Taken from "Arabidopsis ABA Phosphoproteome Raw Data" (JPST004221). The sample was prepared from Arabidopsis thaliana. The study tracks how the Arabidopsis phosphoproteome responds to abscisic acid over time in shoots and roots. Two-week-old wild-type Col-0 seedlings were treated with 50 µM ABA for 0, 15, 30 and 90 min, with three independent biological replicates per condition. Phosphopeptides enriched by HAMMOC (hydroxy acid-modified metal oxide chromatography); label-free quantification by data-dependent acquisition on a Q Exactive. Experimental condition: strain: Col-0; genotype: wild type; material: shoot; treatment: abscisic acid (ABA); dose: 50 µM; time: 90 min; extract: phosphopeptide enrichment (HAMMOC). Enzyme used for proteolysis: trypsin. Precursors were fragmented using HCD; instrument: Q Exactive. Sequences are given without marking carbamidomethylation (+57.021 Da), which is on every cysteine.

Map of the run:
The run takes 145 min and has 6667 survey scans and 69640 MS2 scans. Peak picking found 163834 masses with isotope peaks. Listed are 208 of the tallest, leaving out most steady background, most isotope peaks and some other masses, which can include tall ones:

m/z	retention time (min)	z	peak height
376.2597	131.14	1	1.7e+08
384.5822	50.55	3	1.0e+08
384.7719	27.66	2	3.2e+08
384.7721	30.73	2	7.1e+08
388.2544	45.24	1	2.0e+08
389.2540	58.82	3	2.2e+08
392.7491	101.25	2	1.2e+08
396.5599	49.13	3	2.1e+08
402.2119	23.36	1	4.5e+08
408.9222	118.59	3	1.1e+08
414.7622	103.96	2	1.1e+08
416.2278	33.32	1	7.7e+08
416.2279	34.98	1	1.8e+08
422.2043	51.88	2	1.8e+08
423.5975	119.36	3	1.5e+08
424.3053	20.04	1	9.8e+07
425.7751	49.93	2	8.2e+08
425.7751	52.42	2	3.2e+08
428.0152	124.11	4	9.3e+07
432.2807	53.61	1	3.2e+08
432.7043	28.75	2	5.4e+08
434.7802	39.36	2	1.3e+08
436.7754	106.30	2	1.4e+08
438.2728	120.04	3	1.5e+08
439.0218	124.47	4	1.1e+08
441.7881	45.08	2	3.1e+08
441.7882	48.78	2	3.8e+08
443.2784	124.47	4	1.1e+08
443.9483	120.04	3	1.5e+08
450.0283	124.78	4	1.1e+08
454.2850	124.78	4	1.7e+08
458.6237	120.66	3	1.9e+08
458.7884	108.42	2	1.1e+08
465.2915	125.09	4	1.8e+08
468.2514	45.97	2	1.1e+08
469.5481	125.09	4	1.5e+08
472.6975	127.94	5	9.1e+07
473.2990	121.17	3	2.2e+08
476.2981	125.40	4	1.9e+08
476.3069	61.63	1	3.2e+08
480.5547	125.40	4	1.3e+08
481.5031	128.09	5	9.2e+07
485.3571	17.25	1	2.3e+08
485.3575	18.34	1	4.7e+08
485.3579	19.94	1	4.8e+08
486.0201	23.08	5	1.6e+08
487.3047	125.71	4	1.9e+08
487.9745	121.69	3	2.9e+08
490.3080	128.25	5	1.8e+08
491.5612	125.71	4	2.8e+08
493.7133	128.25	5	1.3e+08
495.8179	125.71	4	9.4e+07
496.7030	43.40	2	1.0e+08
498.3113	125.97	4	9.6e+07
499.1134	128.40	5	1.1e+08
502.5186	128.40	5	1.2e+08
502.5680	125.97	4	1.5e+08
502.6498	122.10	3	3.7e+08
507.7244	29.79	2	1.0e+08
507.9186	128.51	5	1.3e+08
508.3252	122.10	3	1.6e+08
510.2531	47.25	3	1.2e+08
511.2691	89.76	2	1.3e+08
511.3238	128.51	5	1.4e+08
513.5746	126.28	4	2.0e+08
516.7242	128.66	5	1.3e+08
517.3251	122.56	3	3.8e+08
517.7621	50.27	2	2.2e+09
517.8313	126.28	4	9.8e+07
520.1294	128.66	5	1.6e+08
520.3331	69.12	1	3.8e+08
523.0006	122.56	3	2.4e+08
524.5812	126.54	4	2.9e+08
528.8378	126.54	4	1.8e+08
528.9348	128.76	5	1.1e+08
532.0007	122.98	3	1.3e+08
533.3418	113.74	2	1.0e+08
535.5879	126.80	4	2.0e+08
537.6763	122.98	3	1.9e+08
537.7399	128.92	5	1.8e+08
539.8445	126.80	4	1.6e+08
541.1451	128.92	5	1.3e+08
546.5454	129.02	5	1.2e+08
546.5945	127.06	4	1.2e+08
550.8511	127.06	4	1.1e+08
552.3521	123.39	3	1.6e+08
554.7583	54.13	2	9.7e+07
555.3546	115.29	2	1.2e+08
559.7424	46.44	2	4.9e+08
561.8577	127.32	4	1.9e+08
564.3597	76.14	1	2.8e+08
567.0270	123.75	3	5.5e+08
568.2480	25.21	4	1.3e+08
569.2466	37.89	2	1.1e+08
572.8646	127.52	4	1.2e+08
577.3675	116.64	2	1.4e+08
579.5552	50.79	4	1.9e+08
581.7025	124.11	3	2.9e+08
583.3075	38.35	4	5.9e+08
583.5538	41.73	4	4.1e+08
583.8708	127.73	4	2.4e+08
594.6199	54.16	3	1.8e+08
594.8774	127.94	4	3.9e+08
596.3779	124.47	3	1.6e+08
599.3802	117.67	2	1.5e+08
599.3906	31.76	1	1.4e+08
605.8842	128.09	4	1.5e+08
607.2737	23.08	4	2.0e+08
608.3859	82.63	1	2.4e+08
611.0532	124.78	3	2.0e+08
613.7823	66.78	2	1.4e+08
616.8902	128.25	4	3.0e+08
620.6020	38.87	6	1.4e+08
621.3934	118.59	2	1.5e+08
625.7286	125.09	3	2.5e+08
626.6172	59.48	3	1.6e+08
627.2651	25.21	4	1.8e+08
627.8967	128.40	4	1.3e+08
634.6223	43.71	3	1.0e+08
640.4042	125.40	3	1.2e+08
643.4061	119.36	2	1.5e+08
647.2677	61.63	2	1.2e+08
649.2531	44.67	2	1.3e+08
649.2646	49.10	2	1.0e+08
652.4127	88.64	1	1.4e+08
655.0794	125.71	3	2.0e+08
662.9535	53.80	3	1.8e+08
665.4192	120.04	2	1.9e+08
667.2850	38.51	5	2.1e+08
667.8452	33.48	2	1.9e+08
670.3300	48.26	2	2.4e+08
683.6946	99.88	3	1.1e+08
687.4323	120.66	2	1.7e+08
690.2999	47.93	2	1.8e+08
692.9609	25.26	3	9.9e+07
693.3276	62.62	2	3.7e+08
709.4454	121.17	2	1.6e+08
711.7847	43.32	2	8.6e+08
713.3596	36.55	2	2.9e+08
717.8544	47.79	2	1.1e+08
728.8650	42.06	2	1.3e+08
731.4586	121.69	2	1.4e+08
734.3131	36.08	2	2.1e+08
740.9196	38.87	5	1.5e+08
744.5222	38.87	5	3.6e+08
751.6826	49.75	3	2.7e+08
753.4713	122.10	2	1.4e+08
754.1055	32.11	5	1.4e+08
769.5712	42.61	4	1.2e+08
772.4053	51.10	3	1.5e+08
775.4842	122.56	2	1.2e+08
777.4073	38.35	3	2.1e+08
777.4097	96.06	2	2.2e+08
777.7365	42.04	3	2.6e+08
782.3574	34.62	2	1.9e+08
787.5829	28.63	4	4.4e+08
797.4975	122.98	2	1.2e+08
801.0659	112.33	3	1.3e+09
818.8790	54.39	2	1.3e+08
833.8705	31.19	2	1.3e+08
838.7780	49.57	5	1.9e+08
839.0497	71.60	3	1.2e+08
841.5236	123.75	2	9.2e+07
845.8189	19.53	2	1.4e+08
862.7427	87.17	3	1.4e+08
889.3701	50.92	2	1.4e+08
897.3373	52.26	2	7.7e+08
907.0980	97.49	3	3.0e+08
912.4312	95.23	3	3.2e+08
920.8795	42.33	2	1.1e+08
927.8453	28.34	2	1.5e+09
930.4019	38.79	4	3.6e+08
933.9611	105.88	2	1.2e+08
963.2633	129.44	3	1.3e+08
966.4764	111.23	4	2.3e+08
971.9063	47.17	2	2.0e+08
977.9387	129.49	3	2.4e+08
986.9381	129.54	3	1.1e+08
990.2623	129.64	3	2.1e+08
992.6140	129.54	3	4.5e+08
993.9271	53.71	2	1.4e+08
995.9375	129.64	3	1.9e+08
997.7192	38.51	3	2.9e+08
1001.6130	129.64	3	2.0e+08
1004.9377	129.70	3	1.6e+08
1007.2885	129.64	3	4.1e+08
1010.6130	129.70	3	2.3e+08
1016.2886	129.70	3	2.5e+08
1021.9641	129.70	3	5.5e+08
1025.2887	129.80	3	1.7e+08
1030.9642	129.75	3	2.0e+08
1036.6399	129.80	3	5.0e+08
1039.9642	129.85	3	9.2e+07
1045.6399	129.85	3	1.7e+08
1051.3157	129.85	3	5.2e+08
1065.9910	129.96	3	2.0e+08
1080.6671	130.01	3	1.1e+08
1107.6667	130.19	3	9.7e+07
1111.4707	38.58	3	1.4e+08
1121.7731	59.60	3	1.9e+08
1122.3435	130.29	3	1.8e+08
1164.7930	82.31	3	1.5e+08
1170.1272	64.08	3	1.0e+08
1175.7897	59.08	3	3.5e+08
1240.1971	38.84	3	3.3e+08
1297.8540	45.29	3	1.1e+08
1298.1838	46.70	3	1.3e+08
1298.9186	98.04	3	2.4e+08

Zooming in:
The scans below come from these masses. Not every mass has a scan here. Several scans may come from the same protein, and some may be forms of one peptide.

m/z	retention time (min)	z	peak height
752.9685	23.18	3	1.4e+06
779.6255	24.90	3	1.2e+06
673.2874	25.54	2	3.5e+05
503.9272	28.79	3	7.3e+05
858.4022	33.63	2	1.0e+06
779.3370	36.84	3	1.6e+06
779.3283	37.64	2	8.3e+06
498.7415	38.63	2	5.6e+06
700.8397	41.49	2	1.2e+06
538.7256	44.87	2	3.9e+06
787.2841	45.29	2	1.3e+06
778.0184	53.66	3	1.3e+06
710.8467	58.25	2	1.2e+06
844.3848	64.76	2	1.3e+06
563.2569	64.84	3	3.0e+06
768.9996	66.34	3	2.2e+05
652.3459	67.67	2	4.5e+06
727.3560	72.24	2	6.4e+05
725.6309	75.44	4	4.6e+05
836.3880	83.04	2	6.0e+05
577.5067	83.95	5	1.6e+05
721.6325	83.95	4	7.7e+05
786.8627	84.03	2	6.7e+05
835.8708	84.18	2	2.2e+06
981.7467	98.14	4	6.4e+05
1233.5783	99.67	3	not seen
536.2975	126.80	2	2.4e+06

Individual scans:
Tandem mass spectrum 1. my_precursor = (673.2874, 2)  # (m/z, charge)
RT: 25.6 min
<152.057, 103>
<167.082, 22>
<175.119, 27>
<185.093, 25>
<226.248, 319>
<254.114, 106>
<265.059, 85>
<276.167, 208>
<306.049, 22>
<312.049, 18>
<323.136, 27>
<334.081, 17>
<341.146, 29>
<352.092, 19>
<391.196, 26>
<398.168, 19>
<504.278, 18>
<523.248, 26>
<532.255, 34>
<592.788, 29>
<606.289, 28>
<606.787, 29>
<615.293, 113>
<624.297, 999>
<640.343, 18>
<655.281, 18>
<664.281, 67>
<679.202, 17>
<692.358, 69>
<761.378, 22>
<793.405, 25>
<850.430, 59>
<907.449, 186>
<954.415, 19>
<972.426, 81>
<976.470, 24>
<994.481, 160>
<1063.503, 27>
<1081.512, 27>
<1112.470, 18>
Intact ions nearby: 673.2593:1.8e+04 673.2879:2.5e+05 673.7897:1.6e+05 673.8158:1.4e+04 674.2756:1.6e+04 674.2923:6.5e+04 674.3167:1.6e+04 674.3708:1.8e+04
ID: S[+79.9663]PSSGGTSTLDTR
Match confidence: 0.95
Next best: none
Interpreted peaks:
b2-H3PO4 167.082
y1 175.119
int. PS 185.093
b3-H3PO4 254.114
b2 265.059
y2 276.167
b3-H2O 334.081
b4-H3PO4 341.146
b3 352.092
y3 391.196
b5-H3PO4 398.168
y4 504.278
y11-H2O++ 532.255
parent-H3PO4++ 624.297
parent-H2O++ 664.281
y6 692.358
y7 793.405
y8 850.430
y9 907.449
b11-H3PO4 972.426
y10-H2O 976.470
y10 994.481
y11-H2O 1063.503
y11 1081.512

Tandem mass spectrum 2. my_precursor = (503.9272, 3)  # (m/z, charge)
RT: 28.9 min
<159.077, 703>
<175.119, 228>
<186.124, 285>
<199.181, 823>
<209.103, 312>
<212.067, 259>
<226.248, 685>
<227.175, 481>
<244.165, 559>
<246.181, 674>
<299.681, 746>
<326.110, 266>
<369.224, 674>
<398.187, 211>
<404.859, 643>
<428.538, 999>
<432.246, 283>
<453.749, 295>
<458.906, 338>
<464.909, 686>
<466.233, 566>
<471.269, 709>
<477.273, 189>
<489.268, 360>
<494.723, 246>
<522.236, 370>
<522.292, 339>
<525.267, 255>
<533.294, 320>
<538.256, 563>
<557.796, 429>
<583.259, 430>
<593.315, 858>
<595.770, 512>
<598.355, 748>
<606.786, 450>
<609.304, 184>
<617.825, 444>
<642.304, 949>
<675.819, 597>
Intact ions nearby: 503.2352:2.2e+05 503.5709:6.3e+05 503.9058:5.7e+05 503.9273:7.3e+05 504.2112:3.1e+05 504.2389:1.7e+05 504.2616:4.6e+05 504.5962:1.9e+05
ID: LLAHAPSQRS[+79.9663]PPR
Match confidence: 0.90
Next best: LLAHAPS[+79.9663]QRSPPR, probability 0.10
The doubt is over which residue is modified.
Interpreted peaks for the leading candidate:
y1 175.119
a2 199.181
b2 227.175
y3 369.224
y10+++ 404.859
y11+++ 428.538
y8-H3PO4++ 453.749
y12+++ 466.233
parent-H3PO4+++ 471.269
y9-H3PO4++ 489.268
b10-H3PO4++ 522.292
y9++ 538.256
y10-H3PO4++ 557.796
y11-H3PO4++ 593.315
y10++ 606.786
y11++ 642.304

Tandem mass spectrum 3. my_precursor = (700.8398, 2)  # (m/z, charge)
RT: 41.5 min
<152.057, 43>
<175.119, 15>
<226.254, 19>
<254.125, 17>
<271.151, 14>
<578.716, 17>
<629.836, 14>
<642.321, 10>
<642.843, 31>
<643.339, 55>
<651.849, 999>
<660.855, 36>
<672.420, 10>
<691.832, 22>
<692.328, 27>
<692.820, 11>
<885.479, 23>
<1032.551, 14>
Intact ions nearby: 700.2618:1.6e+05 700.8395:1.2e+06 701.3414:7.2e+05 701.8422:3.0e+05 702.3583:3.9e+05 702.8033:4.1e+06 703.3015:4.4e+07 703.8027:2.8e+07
ID: NRFPLTTTQS[+79.9663]R
Match confidence: 0.35
Next best: NRFPLT[+79.9663]TTQSR, probability 0.20; NRFPLTTT[+79.9663]QSR, probability 0.15; NRFPLTT[+79.9663]TQSR, probability 0.15
The doubt is over which residue is modified.
Interpreted peaks for the leading candidate:
y1 175.119
b2-NH3 254.125
b2 271.151
parent-H3PO4++ 651.849
parent-H2O++ 691.832
parent-NH3++ 692.328
y8-H3PO4 885.479
y9-H3PO4 1032.551

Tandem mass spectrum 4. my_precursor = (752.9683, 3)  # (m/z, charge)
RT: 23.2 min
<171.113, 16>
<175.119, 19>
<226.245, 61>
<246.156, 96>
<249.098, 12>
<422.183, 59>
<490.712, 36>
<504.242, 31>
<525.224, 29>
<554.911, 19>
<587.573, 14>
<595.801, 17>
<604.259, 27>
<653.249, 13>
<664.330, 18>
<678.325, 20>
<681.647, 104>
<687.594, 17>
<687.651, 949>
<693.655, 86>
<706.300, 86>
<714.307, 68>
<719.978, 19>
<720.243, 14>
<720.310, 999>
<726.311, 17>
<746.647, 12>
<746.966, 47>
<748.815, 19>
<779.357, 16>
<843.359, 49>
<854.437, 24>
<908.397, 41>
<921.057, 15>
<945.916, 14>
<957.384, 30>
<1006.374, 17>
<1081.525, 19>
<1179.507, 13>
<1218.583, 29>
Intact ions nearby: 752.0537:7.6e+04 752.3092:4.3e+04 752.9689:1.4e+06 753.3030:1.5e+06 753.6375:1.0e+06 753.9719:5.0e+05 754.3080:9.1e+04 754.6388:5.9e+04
ID: AVLDRTES[+79.9663]SAS[+79.9663]HHSDEEAR
Match confidence: 0.60
Next best: AVLDRT[+79.9663]ESSAS[+79.9663]HHSDEEAR, probability 0.25; AVLDRTES[+79.9663]S[+79.9663]ASHHSDEEAR, probability 0.10
The doubt is over which residue is modified.
Interpreted peaks for the leading candidate:
b2 171.113
y1 175.119
y2 246.156
y7++ 422.183
y8++ 490.712
y4 504.242
y9-H3PO4++ 525.224
y11-H3PO4++ 604.259
y11++ 653.249
y6 706.300
parent-H3PO4+++ 720.310
parent-H2O+++ 746.966
y7 843.359
b8-H3PO4 854.437
b17-H3PO4++ 957.384
b17++ 1006.374
b11-H3PO4 1179.507

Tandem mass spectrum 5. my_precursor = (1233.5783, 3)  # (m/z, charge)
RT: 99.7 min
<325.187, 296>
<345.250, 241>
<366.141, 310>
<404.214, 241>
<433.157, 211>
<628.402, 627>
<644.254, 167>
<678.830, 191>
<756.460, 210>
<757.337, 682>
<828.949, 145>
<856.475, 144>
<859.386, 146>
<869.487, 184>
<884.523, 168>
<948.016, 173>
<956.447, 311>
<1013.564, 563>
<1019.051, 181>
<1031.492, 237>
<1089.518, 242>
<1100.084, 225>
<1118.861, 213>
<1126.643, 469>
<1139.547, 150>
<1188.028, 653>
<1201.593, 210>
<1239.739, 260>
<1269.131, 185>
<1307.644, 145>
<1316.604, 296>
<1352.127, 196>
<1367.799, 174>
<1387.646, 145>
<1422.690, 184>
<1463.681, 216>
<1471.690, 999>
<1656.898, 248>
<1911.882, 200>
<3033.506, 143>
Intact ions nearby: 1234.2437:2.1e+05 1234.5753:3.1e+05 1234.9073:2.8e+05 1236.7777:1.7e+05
ID: [+42.0106]-SSESPNLPAAAGTVPDNHPPPPPVVTAAEAGSDDS[+79.9663]PK
Match confidence: 0.75
Next best: [+42.0106]-SSESPNLPAAAGTVPDNHPPPPPVVTAAEAGS[+79.9663]DDSPK, probability 0.15
The doubt is over which residue is modified.
Interpreted peaks for the leading candidate:
int. PNL 325.187
b4 433.157
b6 644.254
b7 757.337
y17++ 859.386
y19++ 956.447
b21-NH3++ 1031.492
y23++ 1188.028
y26++ 1316.604
y27++ 1352.127
y28++ 1387.646
y30-H3PO4++ 1422.690
y30++ 1471.690
y19 1911.882

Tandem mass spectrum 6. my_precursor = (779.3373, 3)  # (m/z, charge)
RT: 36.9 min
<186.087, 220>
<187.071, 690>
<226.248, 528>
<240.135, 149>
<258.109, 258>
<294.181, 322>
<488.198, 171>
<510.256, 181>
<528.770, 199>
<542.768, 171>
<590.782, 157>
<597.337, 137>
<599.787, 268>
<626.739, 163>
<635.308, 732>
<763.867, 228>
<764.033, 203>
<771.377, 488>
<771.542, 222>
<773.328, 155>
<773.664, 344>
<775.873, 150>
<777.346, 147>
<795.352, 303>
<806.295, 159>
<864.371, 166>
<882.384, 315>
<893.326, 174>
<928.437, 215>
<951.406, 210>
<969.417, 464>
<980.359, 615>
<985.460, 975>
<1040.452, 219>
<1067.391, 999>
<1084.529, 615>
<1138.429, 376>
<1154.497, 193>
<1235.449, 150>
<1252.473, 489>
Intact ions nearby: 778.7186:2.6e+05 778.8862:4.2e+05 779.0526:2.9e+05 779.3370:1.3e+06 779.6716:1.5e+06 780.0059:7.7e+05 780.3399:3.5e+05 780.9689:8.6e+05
ID: GEATEKPSGAGVNASSSS[+79.9663]ESEFK
Match confidence: 0.80
Next best: GEATEKPSGAGVNASSSSES[+79.9663]EFK, probability 0.10; GEATEKPSGAGVNASSS[+79.9663]SESEFK, probability 0.05
The doubt is over which residue is modified.
Interpreted peaks for the leading candidate:
int. NA 186.087
b2 187.071
b3 258.109
y2 294.181
b5 488.198
y4 510.256
b12++ 542.768
b13-H2O++ 590.782
b13++ 599.787
y11++ 626.739
b14++ 635.308
parent-H2O+++ 773.328
parent-NH3+++ 773.664
y7-H3PO4 795.352
y6 806.295
y8-H3PO4 882.384
y7 893.326
b10 928.437
y9-H3PO4 969.417
y8 980.359
b11 985.460
y10-H3PO4 1040.452
y9 1067.391
b12 1084.529
y10 1138.429
y11-H3PO4 1154.497
y11-NH3 1235.449
y11 1252.473

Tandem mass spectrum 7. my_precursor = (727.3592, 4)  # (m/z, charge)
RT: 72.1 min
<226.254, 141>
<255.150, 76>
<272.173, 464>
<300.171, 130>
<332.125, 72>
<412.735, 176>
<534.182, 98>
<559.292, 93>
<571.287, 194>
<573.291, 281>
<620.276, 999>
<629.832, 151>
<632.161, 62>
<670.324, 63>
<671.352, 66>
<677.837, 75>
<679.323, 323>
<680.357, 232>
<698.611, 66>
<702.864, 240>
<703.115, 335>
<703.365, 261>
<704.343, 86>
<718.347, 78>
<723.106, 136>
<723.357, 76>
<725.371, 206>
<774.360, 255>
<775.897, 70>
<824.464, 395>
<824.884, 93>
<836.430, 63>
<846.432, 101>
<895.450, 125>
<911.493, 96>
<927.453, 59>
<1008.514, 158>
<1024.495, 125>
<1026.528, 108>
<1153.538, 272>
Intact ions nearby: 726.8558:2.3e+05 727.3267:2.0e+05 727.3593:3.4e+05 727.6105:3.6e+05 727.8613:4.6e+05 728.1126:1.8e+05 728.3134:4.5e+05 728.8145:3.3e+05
ID: YSYDRPLLHITPGASPLPTHNHS[+79.9663]PR
Match confidence: 0.85
Next best: none
Interpreted peaks:
y2 272.173
b9++ 573.291
b10++ 629.832
b11-H2O++ 671.352
b11++ 680.357
parent-H3PO4++++ 702.864
parent-H3PO4++++ isotope 703.115
parent-H3PO4++++ 2nd isotope 703.365
parent-NH3++++ 723.106
parent-NH3++++ isotope 723.357
y14-H3PO4++ 725.371
y14++ 774.360
y15-H3PO4++ 775.897
y15++ 824.884
b15++ 836.430
y8-H3PO4 927.453
b8 1008.514

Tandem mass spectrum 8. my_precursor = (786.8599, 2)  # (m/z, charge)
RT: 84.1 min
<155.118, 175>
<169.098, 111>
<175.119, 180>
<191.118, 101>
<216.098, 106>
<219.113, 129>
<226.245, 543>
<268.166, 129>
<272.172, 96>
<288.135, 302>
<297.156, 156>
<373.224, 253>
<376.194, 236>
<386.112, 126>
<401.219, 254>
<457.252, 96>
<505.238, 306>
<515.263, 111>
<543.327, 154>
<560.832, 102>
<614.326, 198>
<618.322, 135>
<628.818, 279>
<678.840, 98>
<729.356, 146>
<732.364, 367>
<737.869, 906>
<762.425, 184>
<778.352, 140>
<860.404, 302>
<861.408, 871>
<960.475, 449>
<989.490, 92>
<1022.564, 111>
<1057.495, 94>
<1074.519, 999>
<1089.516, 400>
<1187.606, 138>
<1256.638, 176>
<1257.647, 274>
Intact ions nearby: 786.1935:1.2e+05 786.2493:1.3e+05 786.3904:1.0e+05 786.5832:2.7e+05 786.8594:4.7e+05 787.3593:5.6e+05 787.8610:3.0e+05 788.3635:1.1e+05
ID: FAS[+79.9663]INVENIESNR
Match confidence: 0.99
Next best: none
Interpreted peaks:
y1 175.119
a2 191.118
b2 219.113
b3-H3PO4 288.135
y3 376.194
b3 386.112
b4-H3PO4 401.219
y4 505.238
b5-H3PO4 515.263
b6-H3PO4 614.326
y5 618.322
y11-H3PO4++ 628.818
y6 732.364
parent-H3PO4++ 737.869
parent-NH3++ 778.352
y7 861.408
y8 960.475
y9-NH3 1057.495
y9 1074.519
y10 1187.606

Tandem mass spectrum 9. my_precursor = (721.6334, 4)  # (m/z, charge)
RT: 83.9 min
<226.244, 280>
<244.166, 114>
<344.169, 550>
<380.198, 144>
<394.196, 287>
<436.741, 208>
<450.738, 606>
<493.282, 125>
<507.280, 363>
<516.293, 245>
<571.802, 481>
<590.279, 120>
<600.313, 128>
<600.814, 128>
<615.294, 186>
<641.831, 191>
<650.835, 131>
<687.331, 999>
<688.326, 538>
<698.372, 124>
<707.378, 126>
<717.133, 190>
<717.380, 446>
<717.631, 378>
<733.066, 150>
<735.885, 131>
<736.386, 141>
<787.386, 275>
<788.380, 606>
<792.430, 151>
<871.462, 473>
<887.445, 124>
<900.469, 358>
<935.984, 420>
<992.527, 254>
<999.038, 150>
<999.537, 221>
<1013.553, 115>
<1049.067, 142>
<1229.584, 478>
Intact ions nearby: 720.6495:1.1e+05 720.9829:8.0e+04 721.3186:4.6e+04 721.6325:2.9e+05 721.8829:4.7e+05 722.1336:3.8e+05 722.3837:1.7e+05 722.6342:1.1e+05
ID: ALNDHHVLLEGTLLKPNMVTPGSDSPK
Match confidence: 0.99
Next best: none
Interpreted peaks:
y2 244.166
y7++ 344.169
b7++ 394.196
b8++ 450.738
b9++ 507.280
b10++ 571.802
y6 590.279
b11++ 600.313
b11++ isotope 600.814
y12++ 615.294
b12-H2O++ 641.831
b12++ 650.835
y7 687.331
b13-H2O++ 698.372
b13++ 707.378
parent-H2O++++ 717.133
parent-NH3++++ 717.380
parent-NH3++++ isotope 717.631
b20+++ 733.066
y14++ 735.885
y14++ isotope 736.386
b7 787.386
y8 788.380
y15++ 792.430
y17++ 871.462
y9 887.445
b8 900.469
y18++ 935.984
y19++ 992.527
b18++ 999.038
b18++ isotope 999.537
b9 1013.553
y20++ 1049.067
y12 1229.584

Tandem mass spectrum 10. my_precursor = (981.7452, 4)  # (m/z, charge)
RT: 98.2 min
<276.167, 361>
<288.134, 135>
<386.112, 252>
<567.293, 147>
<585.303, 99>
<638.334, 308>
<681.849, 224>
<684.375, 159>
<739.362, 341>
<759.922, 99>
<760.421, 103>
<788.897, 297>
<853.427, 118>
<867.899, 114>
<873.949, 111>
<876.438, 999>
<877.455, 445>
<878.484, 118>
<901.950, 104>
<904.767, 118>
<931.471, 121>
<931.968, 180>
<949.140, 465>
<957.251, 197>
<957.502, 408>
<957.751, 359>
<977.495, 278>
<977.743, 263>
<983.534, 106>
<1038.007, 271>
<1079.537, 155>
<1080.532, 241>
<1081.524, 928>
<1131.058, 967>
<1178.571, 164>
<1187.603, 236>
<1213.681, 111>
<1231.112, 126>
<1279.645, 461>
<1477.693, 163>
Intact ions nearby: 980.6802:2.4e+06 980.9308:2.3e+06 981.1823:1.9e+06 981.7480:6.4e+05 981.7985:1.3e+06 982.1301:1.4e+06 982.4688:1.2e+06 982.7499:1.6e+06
ID: LSGTSIKPTTLNPHAAEFVPFTLRS[+79.9663]PSSGGTSTLDTR
Match confidence: 0.45
Next best: LSGTSIKPTTLNPHAAEFVPFT[+79.9663]LRSPSSGGTSTLDTR, probability 0.05
The doubt is over which residue is modified.
Interpreted peaks for the leading candidate:
y2 276.167
b15++ 759.922
b15++ isotope 760.421
y18-H3PO4++ 931.471
y18-H3PO4++ isotope 931.968
parent-H3PO4++++ 957.251
parent-H3PO4++++ isotope 957.502
parent-H3PO4++++ 2nd isotope 957.751
b27+++ 977.495
y11 1081.524
y12 1178.571
b12 1213.681

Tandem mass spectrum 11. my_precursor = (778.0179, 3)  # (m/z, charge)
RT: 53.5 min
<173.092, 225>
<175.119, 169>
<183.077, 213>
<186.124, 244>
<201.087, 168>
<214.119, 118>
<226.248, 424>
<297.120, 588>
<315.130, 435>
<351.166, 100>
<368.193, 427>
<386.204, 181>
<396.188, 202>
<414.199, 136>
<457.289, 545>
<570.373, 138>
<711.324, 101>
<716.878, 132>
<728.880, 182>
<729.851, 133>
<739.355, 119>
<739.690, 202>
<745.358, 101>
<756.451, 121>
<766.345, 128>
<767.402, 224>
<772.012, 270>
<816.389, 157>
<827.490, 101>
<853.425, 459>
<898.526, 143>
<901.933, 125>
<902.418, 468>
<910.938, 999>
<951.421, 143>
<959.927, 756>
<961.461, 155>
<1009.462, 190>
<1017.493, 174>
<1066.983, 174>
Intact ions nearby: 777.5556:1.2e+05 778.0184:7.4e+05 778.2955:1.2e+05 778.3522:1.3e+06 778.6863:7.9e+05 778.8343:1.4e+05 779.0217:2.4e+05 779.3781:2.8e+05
ID: EANVDGDTAS[+79.9663]QHEAAWLPGKR
Match confidence: 0.95
Next best: none
Interpreted peaks:
a2 173.092
y1 175.119
b2-H2O 183.077
int. GK 186.124
b2 201.087
int. NV 214.119
b3-H2O 297.120
b3 315.130
a4 386.204
b4-H2O 396.188
b4 414.199
y4 457.289
y5 570.373
y19+++ 711.324
y13-H3PO4++ 716.878
parent-H3PO4+++ 745.358
y6 756.451
y14-H3PO4++ 767.402
parent-H2O+++ 772.012
y14++ 816.389
y7 827.490
y16-H3PO4++ 853.425
y8 898.526
y16++ 902.418
y17-H3PO4++ 910.938
y17-NH3++ 951.421
y17++ 959.927
y18++ 1009.462
y19-H3PO4++ 1017.493

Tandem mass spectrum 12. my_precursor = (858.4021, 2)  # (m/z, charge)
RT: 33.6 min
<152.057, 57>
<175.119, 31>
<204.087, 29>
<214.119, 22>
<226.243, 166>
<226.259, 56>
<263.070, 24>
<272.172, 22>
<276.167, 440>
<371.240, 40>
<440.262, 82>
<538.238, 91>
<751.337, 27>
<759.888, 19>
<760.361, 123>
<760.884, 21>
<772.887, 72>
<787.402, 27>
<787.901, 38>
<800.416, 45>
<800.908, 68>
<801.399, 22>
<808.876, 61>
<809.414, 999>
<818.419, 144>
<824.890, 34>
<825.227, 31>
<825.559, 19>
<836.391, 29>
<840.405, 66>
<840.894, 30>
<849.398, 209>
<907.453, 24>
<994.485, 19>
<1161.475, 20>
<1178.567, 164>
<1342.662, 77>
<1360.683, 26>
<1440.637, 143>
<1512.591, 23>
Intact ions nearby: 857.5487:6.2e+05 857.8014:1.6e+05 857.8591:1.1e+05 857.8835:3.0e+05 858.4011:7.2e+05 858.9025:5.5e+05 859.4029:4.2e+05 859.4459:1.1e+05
Against scan 1, the neutral mass is about 370.23 Da heavier. The peaks in common include that scan's y1, y2, y9 and y10.
ID: TLRS[+79.9663]PSSGGTSTLDTR
Match confidence: 0.90
Next best: none
Interpreted peaks:
y1 175.119
y2 276.167
b3 371.240
b4-H3PO4 440.262
b4 538.238
y14++ 751.337
parent-H3PO4++ 809.414
parent-H2O++ 849.398
y9 907.453
y10 994.485
y12 1178.567
b14-H3PO4 1342.662
b14 1440.637

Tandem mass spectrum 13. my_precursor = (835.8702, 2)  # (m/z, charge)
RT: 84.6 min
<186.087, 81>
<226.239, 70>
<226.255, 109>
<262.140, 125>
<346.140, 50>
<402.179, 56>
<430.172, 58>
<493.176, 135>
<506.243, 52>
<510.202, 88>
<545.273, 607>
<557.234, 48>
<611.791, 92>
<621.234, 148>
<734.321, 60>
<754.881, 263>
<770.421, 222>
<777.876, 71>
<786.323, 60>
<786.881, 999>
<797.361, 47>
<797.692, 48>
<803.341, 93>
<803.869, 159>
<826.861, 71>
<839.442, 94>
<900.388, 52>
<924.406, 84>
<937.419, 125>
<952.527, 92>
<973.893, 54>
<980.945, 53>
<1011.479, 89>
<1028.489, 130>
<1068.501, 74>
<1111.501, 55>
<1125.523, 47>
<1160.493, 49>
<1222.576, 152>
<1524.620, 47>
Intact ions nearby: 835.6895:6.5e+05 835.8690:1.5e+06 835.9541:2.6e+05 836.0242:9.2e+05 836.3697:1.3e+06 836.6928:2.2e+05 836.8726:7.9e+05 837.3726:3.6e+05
ID: [-17.0265]-QSFM[+15.9949]QLS[+79.9663]PKPWDK
Match confidence: 0.99
Next best: none
Interpreted peaks:
y2 262.140
b3 346.140
b4 493.176
int. SFM[+15.9949]Q 510.202
y4 545.273
b5-CH4SO 557.234
b5 621.234
b6 734.321
y6 770.421
parent-H3PO4++ 786.881
b7-H3PO4 803.341
parent-CH4SO++ 803.869
parent-H2O++ 826.861
y7-H3PO4 839.442
b8-H3PO4 900.388
y7 937.419
y8-H3PO4 952.527
b9-H3PO4 1028.489
b12 1524.620

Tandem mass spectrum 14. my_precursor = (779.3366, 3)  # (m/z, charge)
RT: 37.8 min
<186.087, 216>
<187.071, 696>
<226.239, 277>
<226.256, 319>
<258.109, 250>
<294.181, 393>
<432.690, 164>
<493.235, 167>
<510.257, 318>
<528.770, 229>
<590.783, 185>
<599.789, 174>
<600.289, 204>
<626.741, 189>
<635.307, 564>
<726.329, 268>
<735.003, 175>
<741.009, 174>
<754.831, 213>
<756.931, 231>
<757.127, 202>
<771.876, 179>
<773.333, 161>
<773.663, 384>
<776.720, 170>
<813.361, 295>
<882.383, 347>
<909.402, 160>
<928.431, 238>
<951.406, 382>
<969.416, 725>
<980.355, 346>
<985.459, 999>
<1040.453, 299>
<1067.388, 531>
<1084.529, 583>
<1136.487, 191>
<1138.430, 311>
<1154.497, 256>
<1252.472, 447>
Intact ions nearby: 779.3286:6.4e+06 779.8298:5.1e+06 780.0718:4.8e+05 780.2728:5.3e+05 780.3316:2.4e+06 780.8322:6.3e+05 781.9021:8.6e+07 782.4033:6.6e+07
ID: GEATEKPSGAGVNASS[+79.9663]SSESEFK
Match confidence: 0.70
Next best: GEATEKPSGAGVNASSS[+79.9663]SESEFK, probability 0.20
The doubt is over which residue is modified.
Interpreted peaks for the leading candidate:
int. NA 186.087
b2 187.071
b3 258.109
y2 294.181
b11++ 493.235
y4 510.257
b13-H2O++ 590.783
b13++ 599.789
b13++ isotope 600.289
y11++ 626.741
b14++ 635.307
y6 726.329
parent-H2O+++ 773.333
parent-NH3+++ 773.663
y7 813.361
y8-H3PO4 882.383
b10 928.431
y9-H3PO4 969.416
y8 980.355
b11 985.459
y10-H3PO4 1040.453
y9 1067.388
b12 1084.529
y10 1138.430
y11-H3PO4 1154.497
y11 1252.472

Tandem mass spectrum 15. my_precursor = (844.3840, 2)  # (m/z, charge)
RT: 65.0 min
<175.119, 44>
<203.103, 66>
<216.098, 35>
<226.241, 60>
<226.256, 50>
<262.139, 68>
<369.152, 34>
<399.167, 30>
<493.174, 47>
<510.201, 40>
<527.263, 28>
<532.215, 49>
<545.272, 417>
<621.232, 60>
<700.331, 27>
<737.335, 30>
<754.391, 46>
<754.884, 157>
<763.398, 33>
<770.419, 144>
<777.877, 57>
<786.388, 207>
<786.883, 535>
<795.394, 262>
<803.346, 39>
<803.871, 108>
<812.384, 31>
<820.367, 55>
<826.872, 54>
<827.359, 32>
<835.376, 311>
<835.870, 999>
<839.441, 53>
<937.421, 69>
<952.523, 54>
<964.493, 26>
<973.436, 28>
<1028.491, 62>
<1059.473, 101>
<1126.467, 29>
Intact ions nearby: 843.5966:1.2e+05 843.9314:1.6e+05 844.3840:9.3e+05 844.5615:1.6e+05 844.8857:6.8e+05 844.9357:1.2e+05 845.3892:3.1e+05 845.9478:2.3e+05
Against scan 13, this peptide measures about 17.03 Da heavier. The peaks in common include that scan's y2, y4, y6 and y7. Moved by the same mass: that scan's b4 to 510.201.
ID: QSFM[+15.9949]QLS[+79.9663]PKPWDK
Match confidence: 0.99
Next best: none
Interpreted peaks:
b2 216.098
y2 262.139
int. PWD 399.167
b4-NH3 493.174
b4 510.201
y4-H2O 527.263
y4 545.272
b5-NH3 621.232
y6 770.419
parent-H3PO4++ 795.394
parent-CH4SO++ 812.384
b7-H3PO4 820.367
parent-H2O++ 835.376
parent-NH3++ 835.870
y7-H3PO4 839.441
y7 937.421
y8-H3PO4 952.523
b9-NH3 1126.467

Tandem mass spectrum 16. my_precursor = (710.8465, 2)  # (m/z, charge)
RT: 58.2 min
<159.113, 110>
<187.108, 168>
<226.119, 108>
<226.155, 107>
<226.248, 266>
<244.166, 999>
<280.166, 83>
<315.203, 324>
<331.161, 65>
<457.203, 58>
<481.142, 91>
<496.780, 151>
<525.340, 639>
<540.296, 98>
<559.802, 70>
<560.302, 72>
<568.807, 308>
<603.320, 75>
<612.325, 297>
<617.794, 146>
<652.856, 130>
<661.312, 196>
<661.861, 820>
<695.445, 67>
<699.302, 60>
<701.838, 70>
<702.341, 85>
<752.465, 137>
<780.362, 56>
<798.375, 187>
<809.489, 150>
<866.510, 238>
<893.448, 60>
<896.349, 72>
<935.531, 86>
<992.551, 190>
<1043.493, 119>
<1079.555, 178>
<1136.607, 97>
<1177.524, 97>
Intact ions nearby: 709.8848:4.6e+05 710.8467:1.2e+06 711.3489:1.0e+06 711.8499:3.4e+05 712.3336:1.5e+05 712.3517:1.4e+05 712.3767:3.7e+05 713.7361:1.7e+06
ID: VSGSGS[+79.9663]GGGGLPLAPK
Match confidence: 0.99
Next best: none
Interpreted peaks:
a2 159.113
b2 187.108
b3-H2O 226.119
y2-H2O 226.155
y2 244.166
y3 315.203
b4 331.161
b6-H3PO4 457.203
y12-H3PO4++ 496.780
y5 525.340
y13-H3PO4++ 540.296
y14-H3PO4++ 568.807
y15-H3PO4++ 612.325
y14++ 617.794
y15++ 661.312
parent-H3PO4++ 661.861
y7 695.445
parent-H2O++ 701.838
parent-H2O++ isotope 702.341
y8 752.465
b11-H3PO4 798.375
y9 809.489
y10 866.510
b11 896.349
y11-H3PO4 935.531
y12-H3PO4 992.551
b14-H3PO4 1079.555
y14-H3PO4 1136.607
b14 1177.524

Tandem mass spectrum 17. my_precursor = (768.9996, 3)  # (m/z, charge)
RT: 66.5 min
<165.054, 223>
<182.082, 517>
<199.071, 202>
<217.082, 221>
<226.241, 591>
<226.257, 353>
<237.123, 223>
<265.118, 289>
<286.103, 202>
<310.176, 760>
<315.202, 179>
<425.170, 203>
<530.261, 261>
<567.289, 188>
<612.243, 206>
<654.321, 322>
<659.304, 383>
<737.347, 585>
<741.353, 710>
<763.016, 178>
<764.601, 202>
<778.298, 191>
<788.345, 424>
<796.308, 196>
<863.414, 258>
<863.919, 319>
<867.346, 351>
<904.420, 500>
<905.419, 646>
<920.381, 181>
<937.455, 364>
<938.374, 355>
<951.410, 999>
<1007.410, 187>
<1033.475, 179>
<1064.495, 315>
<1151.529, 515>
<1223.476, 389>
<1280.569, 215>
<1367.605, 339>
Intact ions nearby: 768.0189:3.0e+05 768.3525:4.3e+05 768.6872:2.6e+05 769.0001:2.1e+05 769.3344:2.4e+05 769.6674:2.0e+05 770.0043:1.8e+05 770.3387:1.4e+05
ID: YTGGASGDSAASESLYEEGYKY
Match confidence: 0.99
Next best: none
Interpreted peaks:
y1 182.082
int. SE-H2O 199.071
int. SE 217.082
y3++ 237.123
b2 265.118
y2 310.176
y4 530.261
y5 659.304
b9-H2O 778.298
y6 788.345
b9 796.308
b10 867.346
b11-H2O 920.381
y7 951.410
b12-H2O 1007.410
y8 1064.495
y9 1151.529
b14-H2O 1223.476
y10 1280.569
y11 1367.605

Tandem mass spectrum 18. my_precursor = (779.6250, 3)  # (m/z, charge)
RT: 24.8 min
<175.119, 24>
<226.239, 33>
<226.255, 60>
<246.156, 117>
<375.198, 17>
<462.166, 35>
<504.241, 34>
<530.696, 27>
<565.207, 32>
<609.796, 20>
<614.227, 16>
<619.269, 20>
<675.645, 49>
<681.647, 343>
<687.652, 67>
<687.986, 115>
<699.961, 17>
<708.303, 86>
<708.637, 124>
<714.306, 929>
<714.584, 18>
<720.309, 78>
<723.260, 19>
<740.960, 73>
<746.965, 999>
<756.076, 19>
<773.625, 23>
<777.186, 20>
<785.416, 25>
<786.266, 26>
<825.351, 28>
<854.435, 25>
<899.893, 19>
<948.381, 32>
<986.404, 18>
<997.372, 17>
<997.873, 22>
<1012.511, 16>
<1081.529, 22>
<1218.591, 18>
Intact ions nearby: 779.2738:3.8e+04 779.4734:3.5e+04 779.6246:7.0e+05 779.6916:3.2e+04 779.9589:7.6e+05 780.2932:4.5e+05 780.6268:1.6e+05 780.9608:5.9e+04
ID: AVLDRTES[+79.9663]SAS[+79.9663]HHS[+79.9663]DEEAR
Match confidence: 0.65
Next best: AVLDRTESS[+79.9663]AS[+79.9663]HHS[+79.9663]DEEAR, probability 0.30
The doubt is over which residue is modified.
Interpreted peaks for the leading candidate:
y1 175.119
y2 246.156
y3 375.198
y7++ 462.166
y4 504.241
y8++ 530.696
y9-H3PO4++ 565.207
y5 619.269
parent-H3PO4+++ 746.965
parent-H2O+++ 773.625
b7 785.416
y6 786.266
y7-H3PO4 825.351
b8-H3PO4 854.435
b17-H3PO4++ 997.372
b17-H3PO4++ isotope 997.873
b10-H3PO4 1012.511

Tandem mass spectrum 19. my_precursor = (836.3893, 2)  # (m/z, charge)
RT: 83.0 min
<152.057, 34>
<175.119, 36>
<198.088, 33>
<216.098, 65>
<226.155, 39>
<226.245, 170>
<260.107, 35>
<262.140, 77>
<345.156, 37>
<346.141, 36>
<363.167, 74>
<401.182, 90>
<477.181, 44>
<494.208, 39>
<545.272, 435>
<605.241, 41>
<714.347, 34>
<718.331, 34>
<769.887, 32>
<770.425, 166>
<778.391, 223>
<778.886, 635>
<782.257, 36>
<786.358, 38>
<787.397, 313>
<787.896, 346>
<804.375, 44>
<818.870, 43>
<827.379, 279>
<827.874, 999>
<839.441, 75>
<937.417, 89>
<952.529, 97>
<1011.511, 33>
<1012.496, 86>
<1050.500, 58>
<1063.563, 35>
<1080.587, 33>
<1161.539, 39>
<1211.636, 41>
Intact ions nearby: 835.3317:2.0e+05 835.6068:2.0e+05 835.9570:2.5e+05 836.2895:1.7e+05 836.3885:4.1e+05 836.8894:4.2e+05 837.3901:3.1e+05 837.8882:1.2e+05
Compared with scan 15, the neutral mass is about 15.99 Da lighter. The peaks in common include that scan's b2, y2, y4, y6 and y7. Moved by the same mass: that scan's b4 to 494.208.
ID: QSFMQLS[+79.9663]PKPWDK
Match confidence: 0.90
Next best: none
Interpreted peaks:
b2-H2O 198.088
b2 216.098
int. PK 226.155
int. MQ 260.107
y2 262.140
b3-H2O 345.156
b3-NH3 346.141
b3 363.167
b4-NH3 477.181
b4 494.208
y4 545.272
b5-NH3 605.241
b12-H3PO4++ 714.347
b6-NH3 718.331
y6 770.425
parent-H3PO4++ 787.397
parent-H3PO4++ isotope 787.896
b7-H3PO4 804.375
parent-H2O++ 827.379
parent-NH3++ 827.874
y7-H3PO4 839.441
y7 937.417
y8-H3PO4 952.529
y8 1050.500
y9-H3PO4 1080.587
y9-NH3 1161.539
y10-H3PO4 1211.636

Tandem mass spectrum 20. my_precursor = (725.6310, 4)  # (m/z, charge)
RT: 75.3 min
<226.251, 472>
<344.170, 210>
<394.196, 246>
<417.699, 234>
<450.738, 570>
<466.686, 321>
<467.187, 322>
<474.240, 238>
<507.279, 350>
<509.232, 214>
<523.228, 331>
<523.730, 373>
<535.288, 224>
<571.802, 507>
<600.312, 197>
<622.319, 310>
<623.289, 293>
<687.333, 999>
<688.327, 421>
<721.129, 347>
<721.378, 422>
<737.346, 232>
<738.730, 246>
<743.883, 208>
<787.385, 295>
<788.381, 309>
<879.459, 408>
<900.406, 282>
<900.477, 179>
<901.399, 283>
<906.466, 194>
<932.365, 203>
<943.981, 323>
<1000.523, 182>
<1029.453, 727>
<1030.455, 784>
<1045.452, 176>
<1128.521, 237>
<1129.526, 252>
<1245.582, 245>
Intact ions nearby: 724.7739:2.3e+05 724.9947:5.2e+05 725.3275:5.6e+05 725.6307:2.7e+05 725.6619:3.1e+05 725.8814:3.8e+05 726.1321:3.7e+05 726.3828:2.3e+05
Compared with scan 9, this peptide measures about 15.99 Da heavier. Recurring here: that scan's b8, b8++, b9++, b10++, b11++, y7, y7++ and y8. Shifted by that mass, divided by the ion's charge: that scan's y12 to 1245.582, y12++ to 623.289, y14++ to 743.883, y17++ to 879.459, y18++ to 943.981.
ID: ALNDHHVLLEGTLLKPNM[+15.9949]VTPGSDSPK
Match confidence: 0.90
Next best: none
Interpreted peaks:
y7++ 344.170
b7++ 394.196
b8++ 450.738
b9++ 507.279
y10-NH3++ 509.232
b10++ 571.802
b11++ 600.312
y12++ 623.289
y7 687.333
parent-H2O++++ 721.129
parent-NH3++++ 721.378
y14++ 743.883
b7 787.385
y8 788.381
y17++ 879.459
b8 900.477
y18++ 943.981
y19++ 1000.523
y12 1245.582

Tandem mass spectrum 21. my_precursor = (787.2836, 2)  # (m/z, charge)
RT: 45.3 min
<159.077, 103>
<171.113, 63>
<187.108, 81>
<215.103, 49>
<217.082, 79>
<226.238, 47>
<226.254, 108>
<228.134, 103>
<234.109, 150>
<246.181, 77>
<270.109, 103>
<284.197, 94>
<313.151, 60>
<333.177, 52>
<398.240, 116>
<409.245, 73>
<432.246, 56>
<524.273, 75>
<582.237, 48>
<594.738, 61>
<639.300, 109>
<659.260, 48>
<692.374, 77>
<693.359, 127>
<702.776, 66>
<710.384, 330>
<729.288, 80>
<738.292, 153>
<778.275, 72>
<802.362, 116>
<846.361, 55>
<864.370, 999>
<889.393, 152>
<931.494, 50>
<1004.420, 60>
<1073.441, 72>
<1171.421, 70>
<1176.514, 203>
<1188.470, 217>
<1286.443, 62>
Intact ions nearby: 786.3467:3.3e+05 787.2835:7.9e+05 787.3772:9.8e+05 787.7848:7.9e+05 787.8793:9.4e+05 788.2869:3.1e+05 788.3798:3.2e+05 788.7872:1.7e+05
ID: ASEDS[+79.9663]DSYDDYVK
Match confidence: 0.99
Next best: none
Interpreted peaks:
b2 159.077
y2 246.181
b3-H2O 270.109
y3 409.245
y4 524.273
y10-H3PO4++ 594.738
y5 639.300
y11-H3PO4++ 659.260
y12-H3PO4++ 702.776
parent-H3PO4++ 738.292
parent-H2O++ 778.275
y6 802.362
y7 889.393
y8 1004.420
y9-H3PO4 1073.441
y9 1171.421
y10-H3PO4 1188.470
y10 1286.443

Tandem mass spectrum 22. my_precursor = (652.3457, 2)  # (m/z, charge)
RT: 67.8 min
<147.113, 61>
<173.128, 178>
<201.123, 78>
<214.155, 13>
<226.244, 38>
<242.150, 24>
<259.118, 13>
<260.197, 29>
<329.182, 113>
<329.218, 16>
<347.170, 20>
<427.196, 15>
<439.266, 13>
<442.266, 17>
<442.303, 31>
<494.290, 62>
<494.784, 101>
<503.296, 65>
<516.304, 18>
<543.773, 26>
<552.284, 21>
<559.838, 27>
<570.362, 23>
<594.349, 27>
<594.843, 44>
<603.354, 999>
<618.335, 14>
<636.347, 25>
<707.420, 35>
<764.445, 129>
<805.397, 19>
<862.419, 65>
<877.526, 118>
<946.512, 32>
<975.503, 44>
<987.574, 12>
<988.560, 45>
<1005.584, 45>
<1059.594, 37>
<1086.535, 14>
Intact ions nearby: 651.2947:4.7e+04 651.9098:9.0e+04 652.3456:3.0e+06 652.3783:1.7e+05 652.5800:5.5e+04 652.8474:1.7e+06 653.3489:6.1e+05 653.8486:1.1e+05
ID: SLQLGHQLS[+79.9663]LK
Match confidence: 0.99
Next best: none
Interpreted peaks:
y1 147.113
a2 173.128
b2 201.123
int. LQ-CO 214.155
int. LQ 242.150
y2 260.197
b3 329.182
y3-H3PO4 329.218
y3 427.196
y8-H3PO4++ 439.266
b4 442.266
y4-H3PO4 442.303
y9-H3PO4++ 503.296
y9-NH3++ 543.773
y9++ 552.284
y10-H3PO4++ 559.838
y5-H3PO4 570.362
parent-H3PO4++ 603.354
b6-H2O 618.335
b6 636.347
y6-H3PO4 707.420
y7-H3PO4 764.445
y6 805.397
y7 862.419
y8-H3PO4 877.526
b9-H3PO4 946.512
y8 975.503
y9-H3PO4 1005.584
b10-H3PO4 1059.594
y9-NH3 1086.535

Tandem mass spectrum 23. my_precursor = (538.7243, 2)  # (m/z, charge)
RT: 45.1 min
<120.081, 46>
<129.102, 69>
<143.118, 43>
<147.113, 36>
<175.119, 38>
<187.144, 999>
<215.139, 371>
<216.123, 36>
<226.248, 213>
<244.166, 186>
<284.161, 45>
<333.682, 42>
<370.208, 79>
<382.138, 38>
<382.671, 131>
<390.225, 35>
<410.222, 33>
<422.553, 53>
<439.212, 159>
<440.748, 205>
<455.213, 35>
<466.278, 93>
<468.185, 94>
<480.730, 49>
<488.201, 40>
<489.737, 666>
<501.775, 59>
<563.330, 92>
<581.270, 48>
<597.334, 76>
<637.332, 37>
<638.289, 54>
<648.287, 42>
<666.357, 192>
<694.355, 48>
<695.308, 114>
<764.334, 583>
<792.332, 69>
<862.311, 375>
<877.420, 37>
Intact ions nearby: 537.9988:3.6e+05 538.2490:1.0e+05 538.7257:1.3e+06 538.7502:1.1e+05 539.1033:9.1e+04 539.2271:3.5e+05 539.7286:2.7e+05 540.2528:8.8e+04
ID: TLS[+79.9663]GGLGS[+79.9663]PK
Match confidence: 0.99
Next best: none
Interpreted peaks:
y1-H2O 129.102
y1 147.113
a2 187.144
b2 215.139
y2 244.166
b3-H3PO4 284.161
y4-H3PO4 370.208
b3 382.138
y8-H3PO4++ 382.671
y9-H3PO4++ 439.212
y4 468.185
y9++ 488.201
parent-H3PO4++ 489.737
y5 581.270
y7-H3PO4 597.334
y6 638.289
y7 695.308
y8-H3PO4 764.334
y8 862.311
y9-H3PO4 877.420

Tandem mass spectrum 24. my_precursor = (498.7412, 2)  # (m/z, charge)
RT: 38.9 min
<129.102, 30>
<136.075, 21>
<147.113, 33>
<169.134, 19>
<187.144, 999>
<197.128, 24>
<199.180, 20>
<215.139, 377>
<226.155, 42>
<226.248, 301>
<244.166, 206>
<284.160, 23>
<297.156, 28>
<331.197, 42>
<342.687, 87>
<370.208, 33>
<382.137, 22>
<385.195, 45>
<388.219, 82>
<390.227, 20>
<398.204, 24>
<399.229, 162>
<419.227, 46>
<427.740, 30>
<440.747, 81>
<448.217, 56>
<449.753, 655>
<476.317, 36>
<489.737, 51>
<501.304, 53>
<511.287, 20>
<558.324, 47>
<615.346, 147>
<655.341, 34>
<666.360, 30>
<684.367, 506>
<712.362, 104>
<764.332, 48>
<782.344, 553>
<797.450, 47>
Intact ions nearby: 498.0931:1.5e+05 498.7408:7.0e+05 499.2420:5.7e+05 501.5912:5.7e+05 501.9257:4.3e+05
Against scan 23, the neutral mass is about 79.97 Da lighter. Shared peaks include that scan's b2, b3, y1 and y2. Shifted by that mass: scan 23's y4 to 388.219, y5 to 501.304, y6 to 558.324, y7 to 615.346, y8 to 782.344.
ID: TLS[+79.9663]GGLGSPK
Match confidence: 0.99
Next best: none
Interpreted peaks:
y1-H2O 129.102
y1 147.113
a2 187.144
b2-H2O 197.128
b2 215.139
y2-H2O 226.155
y2 244.166
b3-H3PO4 284.160
y3 331.197
y8-H3PO4++ 342.687
y4-H2O 370.208
b3 382.137
y4 388.219
b5-H3PO4 398.204
y9-H3PO4++ 399.229
y9++ 448.217
parent-H3PO4++ 449.753
parent-H2O++ 489.737
y5 501.304
b6-H3PO4 511.287
y6 558.324
y7 615.346
b8-H3PO4 655.341
y8-H3PO4 684.367
y8-H2O 764.332
y8 782.344
y9-H3PO4 797.450

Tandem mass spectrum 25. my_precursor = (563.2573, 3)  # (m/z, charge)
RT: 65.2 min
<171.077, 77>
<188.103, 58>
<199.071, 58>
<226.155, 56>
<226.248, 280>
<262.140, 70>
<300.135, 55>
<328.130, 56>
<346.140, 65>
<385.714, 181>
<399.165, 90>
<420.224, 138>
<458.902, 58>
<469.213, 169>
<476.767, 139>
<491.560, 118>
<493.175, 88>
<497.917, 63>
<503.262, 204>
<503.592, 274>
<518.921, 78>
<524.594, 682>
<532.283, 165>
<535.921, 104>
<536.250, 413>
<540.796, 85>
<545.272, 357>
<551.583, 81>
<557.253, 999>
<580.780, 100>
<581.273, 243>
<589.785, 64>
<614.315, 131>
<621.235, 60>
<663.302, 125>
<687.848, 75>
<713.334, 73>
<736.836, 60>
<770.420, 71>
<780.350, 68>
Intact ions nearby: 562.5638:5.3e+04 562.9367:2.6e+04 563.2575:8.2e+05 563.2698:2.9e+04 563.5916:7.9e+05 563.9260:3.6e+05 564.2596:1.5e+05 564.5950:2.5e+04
Same neutral mass as scan 15, at another charge and at about the same time. Shared peaks include that scan's y2, y4 and y6.
ID: QSFM[+15.9949]QLS[+79.9663]PKPWDK
Match confidence: 0.99
Next best: none
Interpreted peaks:
a2 188.103
b2-NH3 199.071
int. PK 226.155
y2 262.140
b3-NH3 346.140
y6++ 385.714
int. PWD 399.165
y7-H3PO4++ 420.224
y7++ 469.213
y8-H3PO4++ 476.767
y11+++ 491.560
b4-NH3 493.175
int. FM[+15.9949]QL 536.250
y9-H3PO4++ 540.796
y4 545.272
parent-H2O+++ 557.253
y9-H2O++ 580.780
y9-NH3++ 581.273
y9++ 589.785
y10-H3PO4++ 614.315
b5-NH3 621.235
y10++ 663.302
y11-H3PO4++ 687.848
y11++ 736.836
y6 770.420
y12++ 780.350

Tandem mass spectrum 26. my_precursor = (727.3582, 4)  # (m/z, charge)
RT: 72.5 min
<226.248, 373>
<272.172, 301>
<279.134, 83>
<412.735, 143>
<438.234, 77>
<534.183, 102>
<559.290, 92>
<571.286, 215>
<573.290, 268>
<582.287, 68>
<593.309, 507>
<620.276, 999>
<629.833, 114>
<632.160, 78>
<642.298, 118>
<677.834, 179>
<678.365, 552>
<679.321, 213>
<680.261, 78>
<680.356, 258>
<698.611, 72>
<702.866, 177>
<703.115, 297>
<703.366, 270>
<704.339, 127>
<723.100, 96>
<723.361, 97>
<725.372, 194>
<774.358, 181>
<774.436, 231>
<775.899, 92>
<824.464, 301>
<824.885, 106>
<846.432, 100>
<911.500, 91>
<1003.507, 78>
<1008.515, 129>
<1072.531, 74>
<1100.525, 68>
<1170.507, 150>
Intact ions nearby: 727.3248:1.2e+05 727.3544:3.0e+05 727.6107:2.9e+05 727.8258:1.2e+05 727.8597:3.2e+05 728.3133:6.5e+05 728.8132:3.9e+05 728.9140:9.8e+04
ID: YSYDRPLLHITPGASPLPTHNHS[+79.9663]PR
Match confidence: 0.50
Next best: YSYDRPLLHITPGAS[+79.9663]PLPTHNHSPR, probability 0.05
The doubt is over which residue is modified.
Interpreted peaks for the leading candidate:
y2 272.172
b9++ 573.290
b10++ 629.833
b11++ 680.356
parent-H3PO4++++ 702.866
parent-H3PO4++++ isotope 703.115
parent-H3PO4++++ 2nd isotope 703.366
parent-NH3++++ 723.100
y14-H3PO4++ 725.372
y14++ 774.358
y15-H3PO4++ 775.899
y15++ 824.885
b8 1008.515

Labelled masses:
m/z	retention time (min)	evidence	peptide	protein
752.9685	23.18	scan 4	AVLDRTES[+79.9663]SAS[+79.9663]HHSDEEAR (site uncertain)	CID7
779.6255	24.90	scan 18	AVLDRTES[+79.9663]SAS[+79.9663]HHS[+79.9663]DEEAR (site uncertain)	CID7
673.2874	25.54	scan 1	S[+79.9663]PSSGGTSTLDTR	CID7
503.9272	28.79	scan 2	LLAHAPSQRS[+79.9663]PPR (site uncertain)	CIP8
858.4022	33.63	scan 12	TLRS[+79.9663]PSSGGTSTLDTR	CID7
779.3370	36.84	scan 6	GEATEKPSGAGVNASSSS[+79.9663]ESEFK (site uncertain)	PTEN2A
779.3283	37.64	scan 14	GEATEKPSGAGVNASS[+79.9663]SSESEFK (site uncertain)	PTEN2A
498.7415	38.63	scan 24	TLS[+79.9663]GGLGSPK	IQM3
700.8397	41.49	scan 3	NRFPLTTTQS[+79.9663]R (site uncertain)	CIP8
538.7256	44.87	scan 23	TLS[+79.9663]GGLGS[+79.9663]PK	IQM3
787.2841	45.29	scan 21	ASEDS[+79.9663]DSYDDYVK	IQM3
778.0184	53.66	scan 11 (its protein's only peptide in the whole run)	EANVDGDTAS[+79.9663]QHEAAWLPGKR	MON1 (rests on one peptide)
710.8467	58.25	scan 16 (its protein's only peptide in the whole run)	VSGSGS[+79.9663]GGGGLPLAPK	PBL17 (rests on one peptide)
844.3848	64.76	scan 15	QSFM[+15.9949]QLS[+79.9663]PKPWDK	CID7
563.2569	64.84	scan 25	QSFM[+15.9949]QLS[+79.9663]PKPWDK	CID7
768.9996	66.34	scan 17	YTGGASGDSAASESLYEEGYKY	FBA5
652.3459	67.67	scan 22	SLQLGHQLS[+79.9663]LK	IQM3
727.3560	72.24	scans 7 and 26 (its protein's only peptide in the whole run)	YSYDRPLLHITPGASPLPTHNHS[+79.9663]PR	PBL3 (rests on one peptide)
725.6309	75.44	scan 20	ALNDHHVLLEGTLLKPNM[+15.9949]VTPGSDSPK	FBA5
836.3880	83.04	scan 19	QSFMQLS[+79.9663]PKPWDK	CID7
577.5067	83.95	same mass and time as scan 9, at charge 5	ALNDHHVLLEGTLLKPNMVTPGSDSPK	FBA5
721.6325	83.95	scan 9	ALNDHHVLLEGTLLKPNMVTPGSDSPK	FBA5
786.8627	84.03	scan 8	FAS[+79.9663]INVENIESNR	FBA5
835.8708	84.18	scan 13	[-17.0265]-QSFM[+15.9949]QLS[+79.9663]PKPWDK	CID7
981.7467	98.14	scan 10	LSGTSIKPTTLNPHAAEFVPFTLRS[+79.9663]PSSGGTSTLDTR (only a guess)	CID7, if the peptide is right
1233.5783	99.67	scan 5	[+42.0106]-SSESPNLPAAAGTVPDNHPPPPPVVTAAEAGSDDS[+79.9663]PK (site uncertain)	PTEN2A
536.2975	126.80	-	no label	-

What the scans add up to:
- Scans 1, 4, 12, 13, 15, 18, 19 and 25: 4 peptides of Polyadenylate-binding protein-interacting protein 7 (CID7, O64843). These scans cover residues 33-48, 59-77 and 166-178 of its 567 residues. Scan 10 may belong here too.
- Scans 2 and 3: 2 peptides of E3 ubiquitin-protein ligase CIP8 (CIP8, Q9SPL2). These scans cover residues 83-95 and 155-165 of its 334 residues.
- Scans 5, 6 and 14: 2 peptides of Phosphatidylinositol 3,4,5-trisphosphate 3-phosphatase and protein-tyrosine-phosphatase PTEN2A (PTEN2A, Q9LT75). These scans cover residues 2-38 and 569-591 of its 611 residues.
- Scans 8, 9, 17 and 20: 3 peptides of Fructose-bisphosphate aldolase 5, cytosolic (FBA5, O65581). These scans cover residues 40-52, 211-237 and 337-358 of its 358 residues.
- Scans 21, 22, 23 and 24: 3 peptides of IQ domain-containing protein IQM3 (IQM3, Q9LFA4). These scans cover residues 314-326, 371-380 and 400-410 of its 456 residues.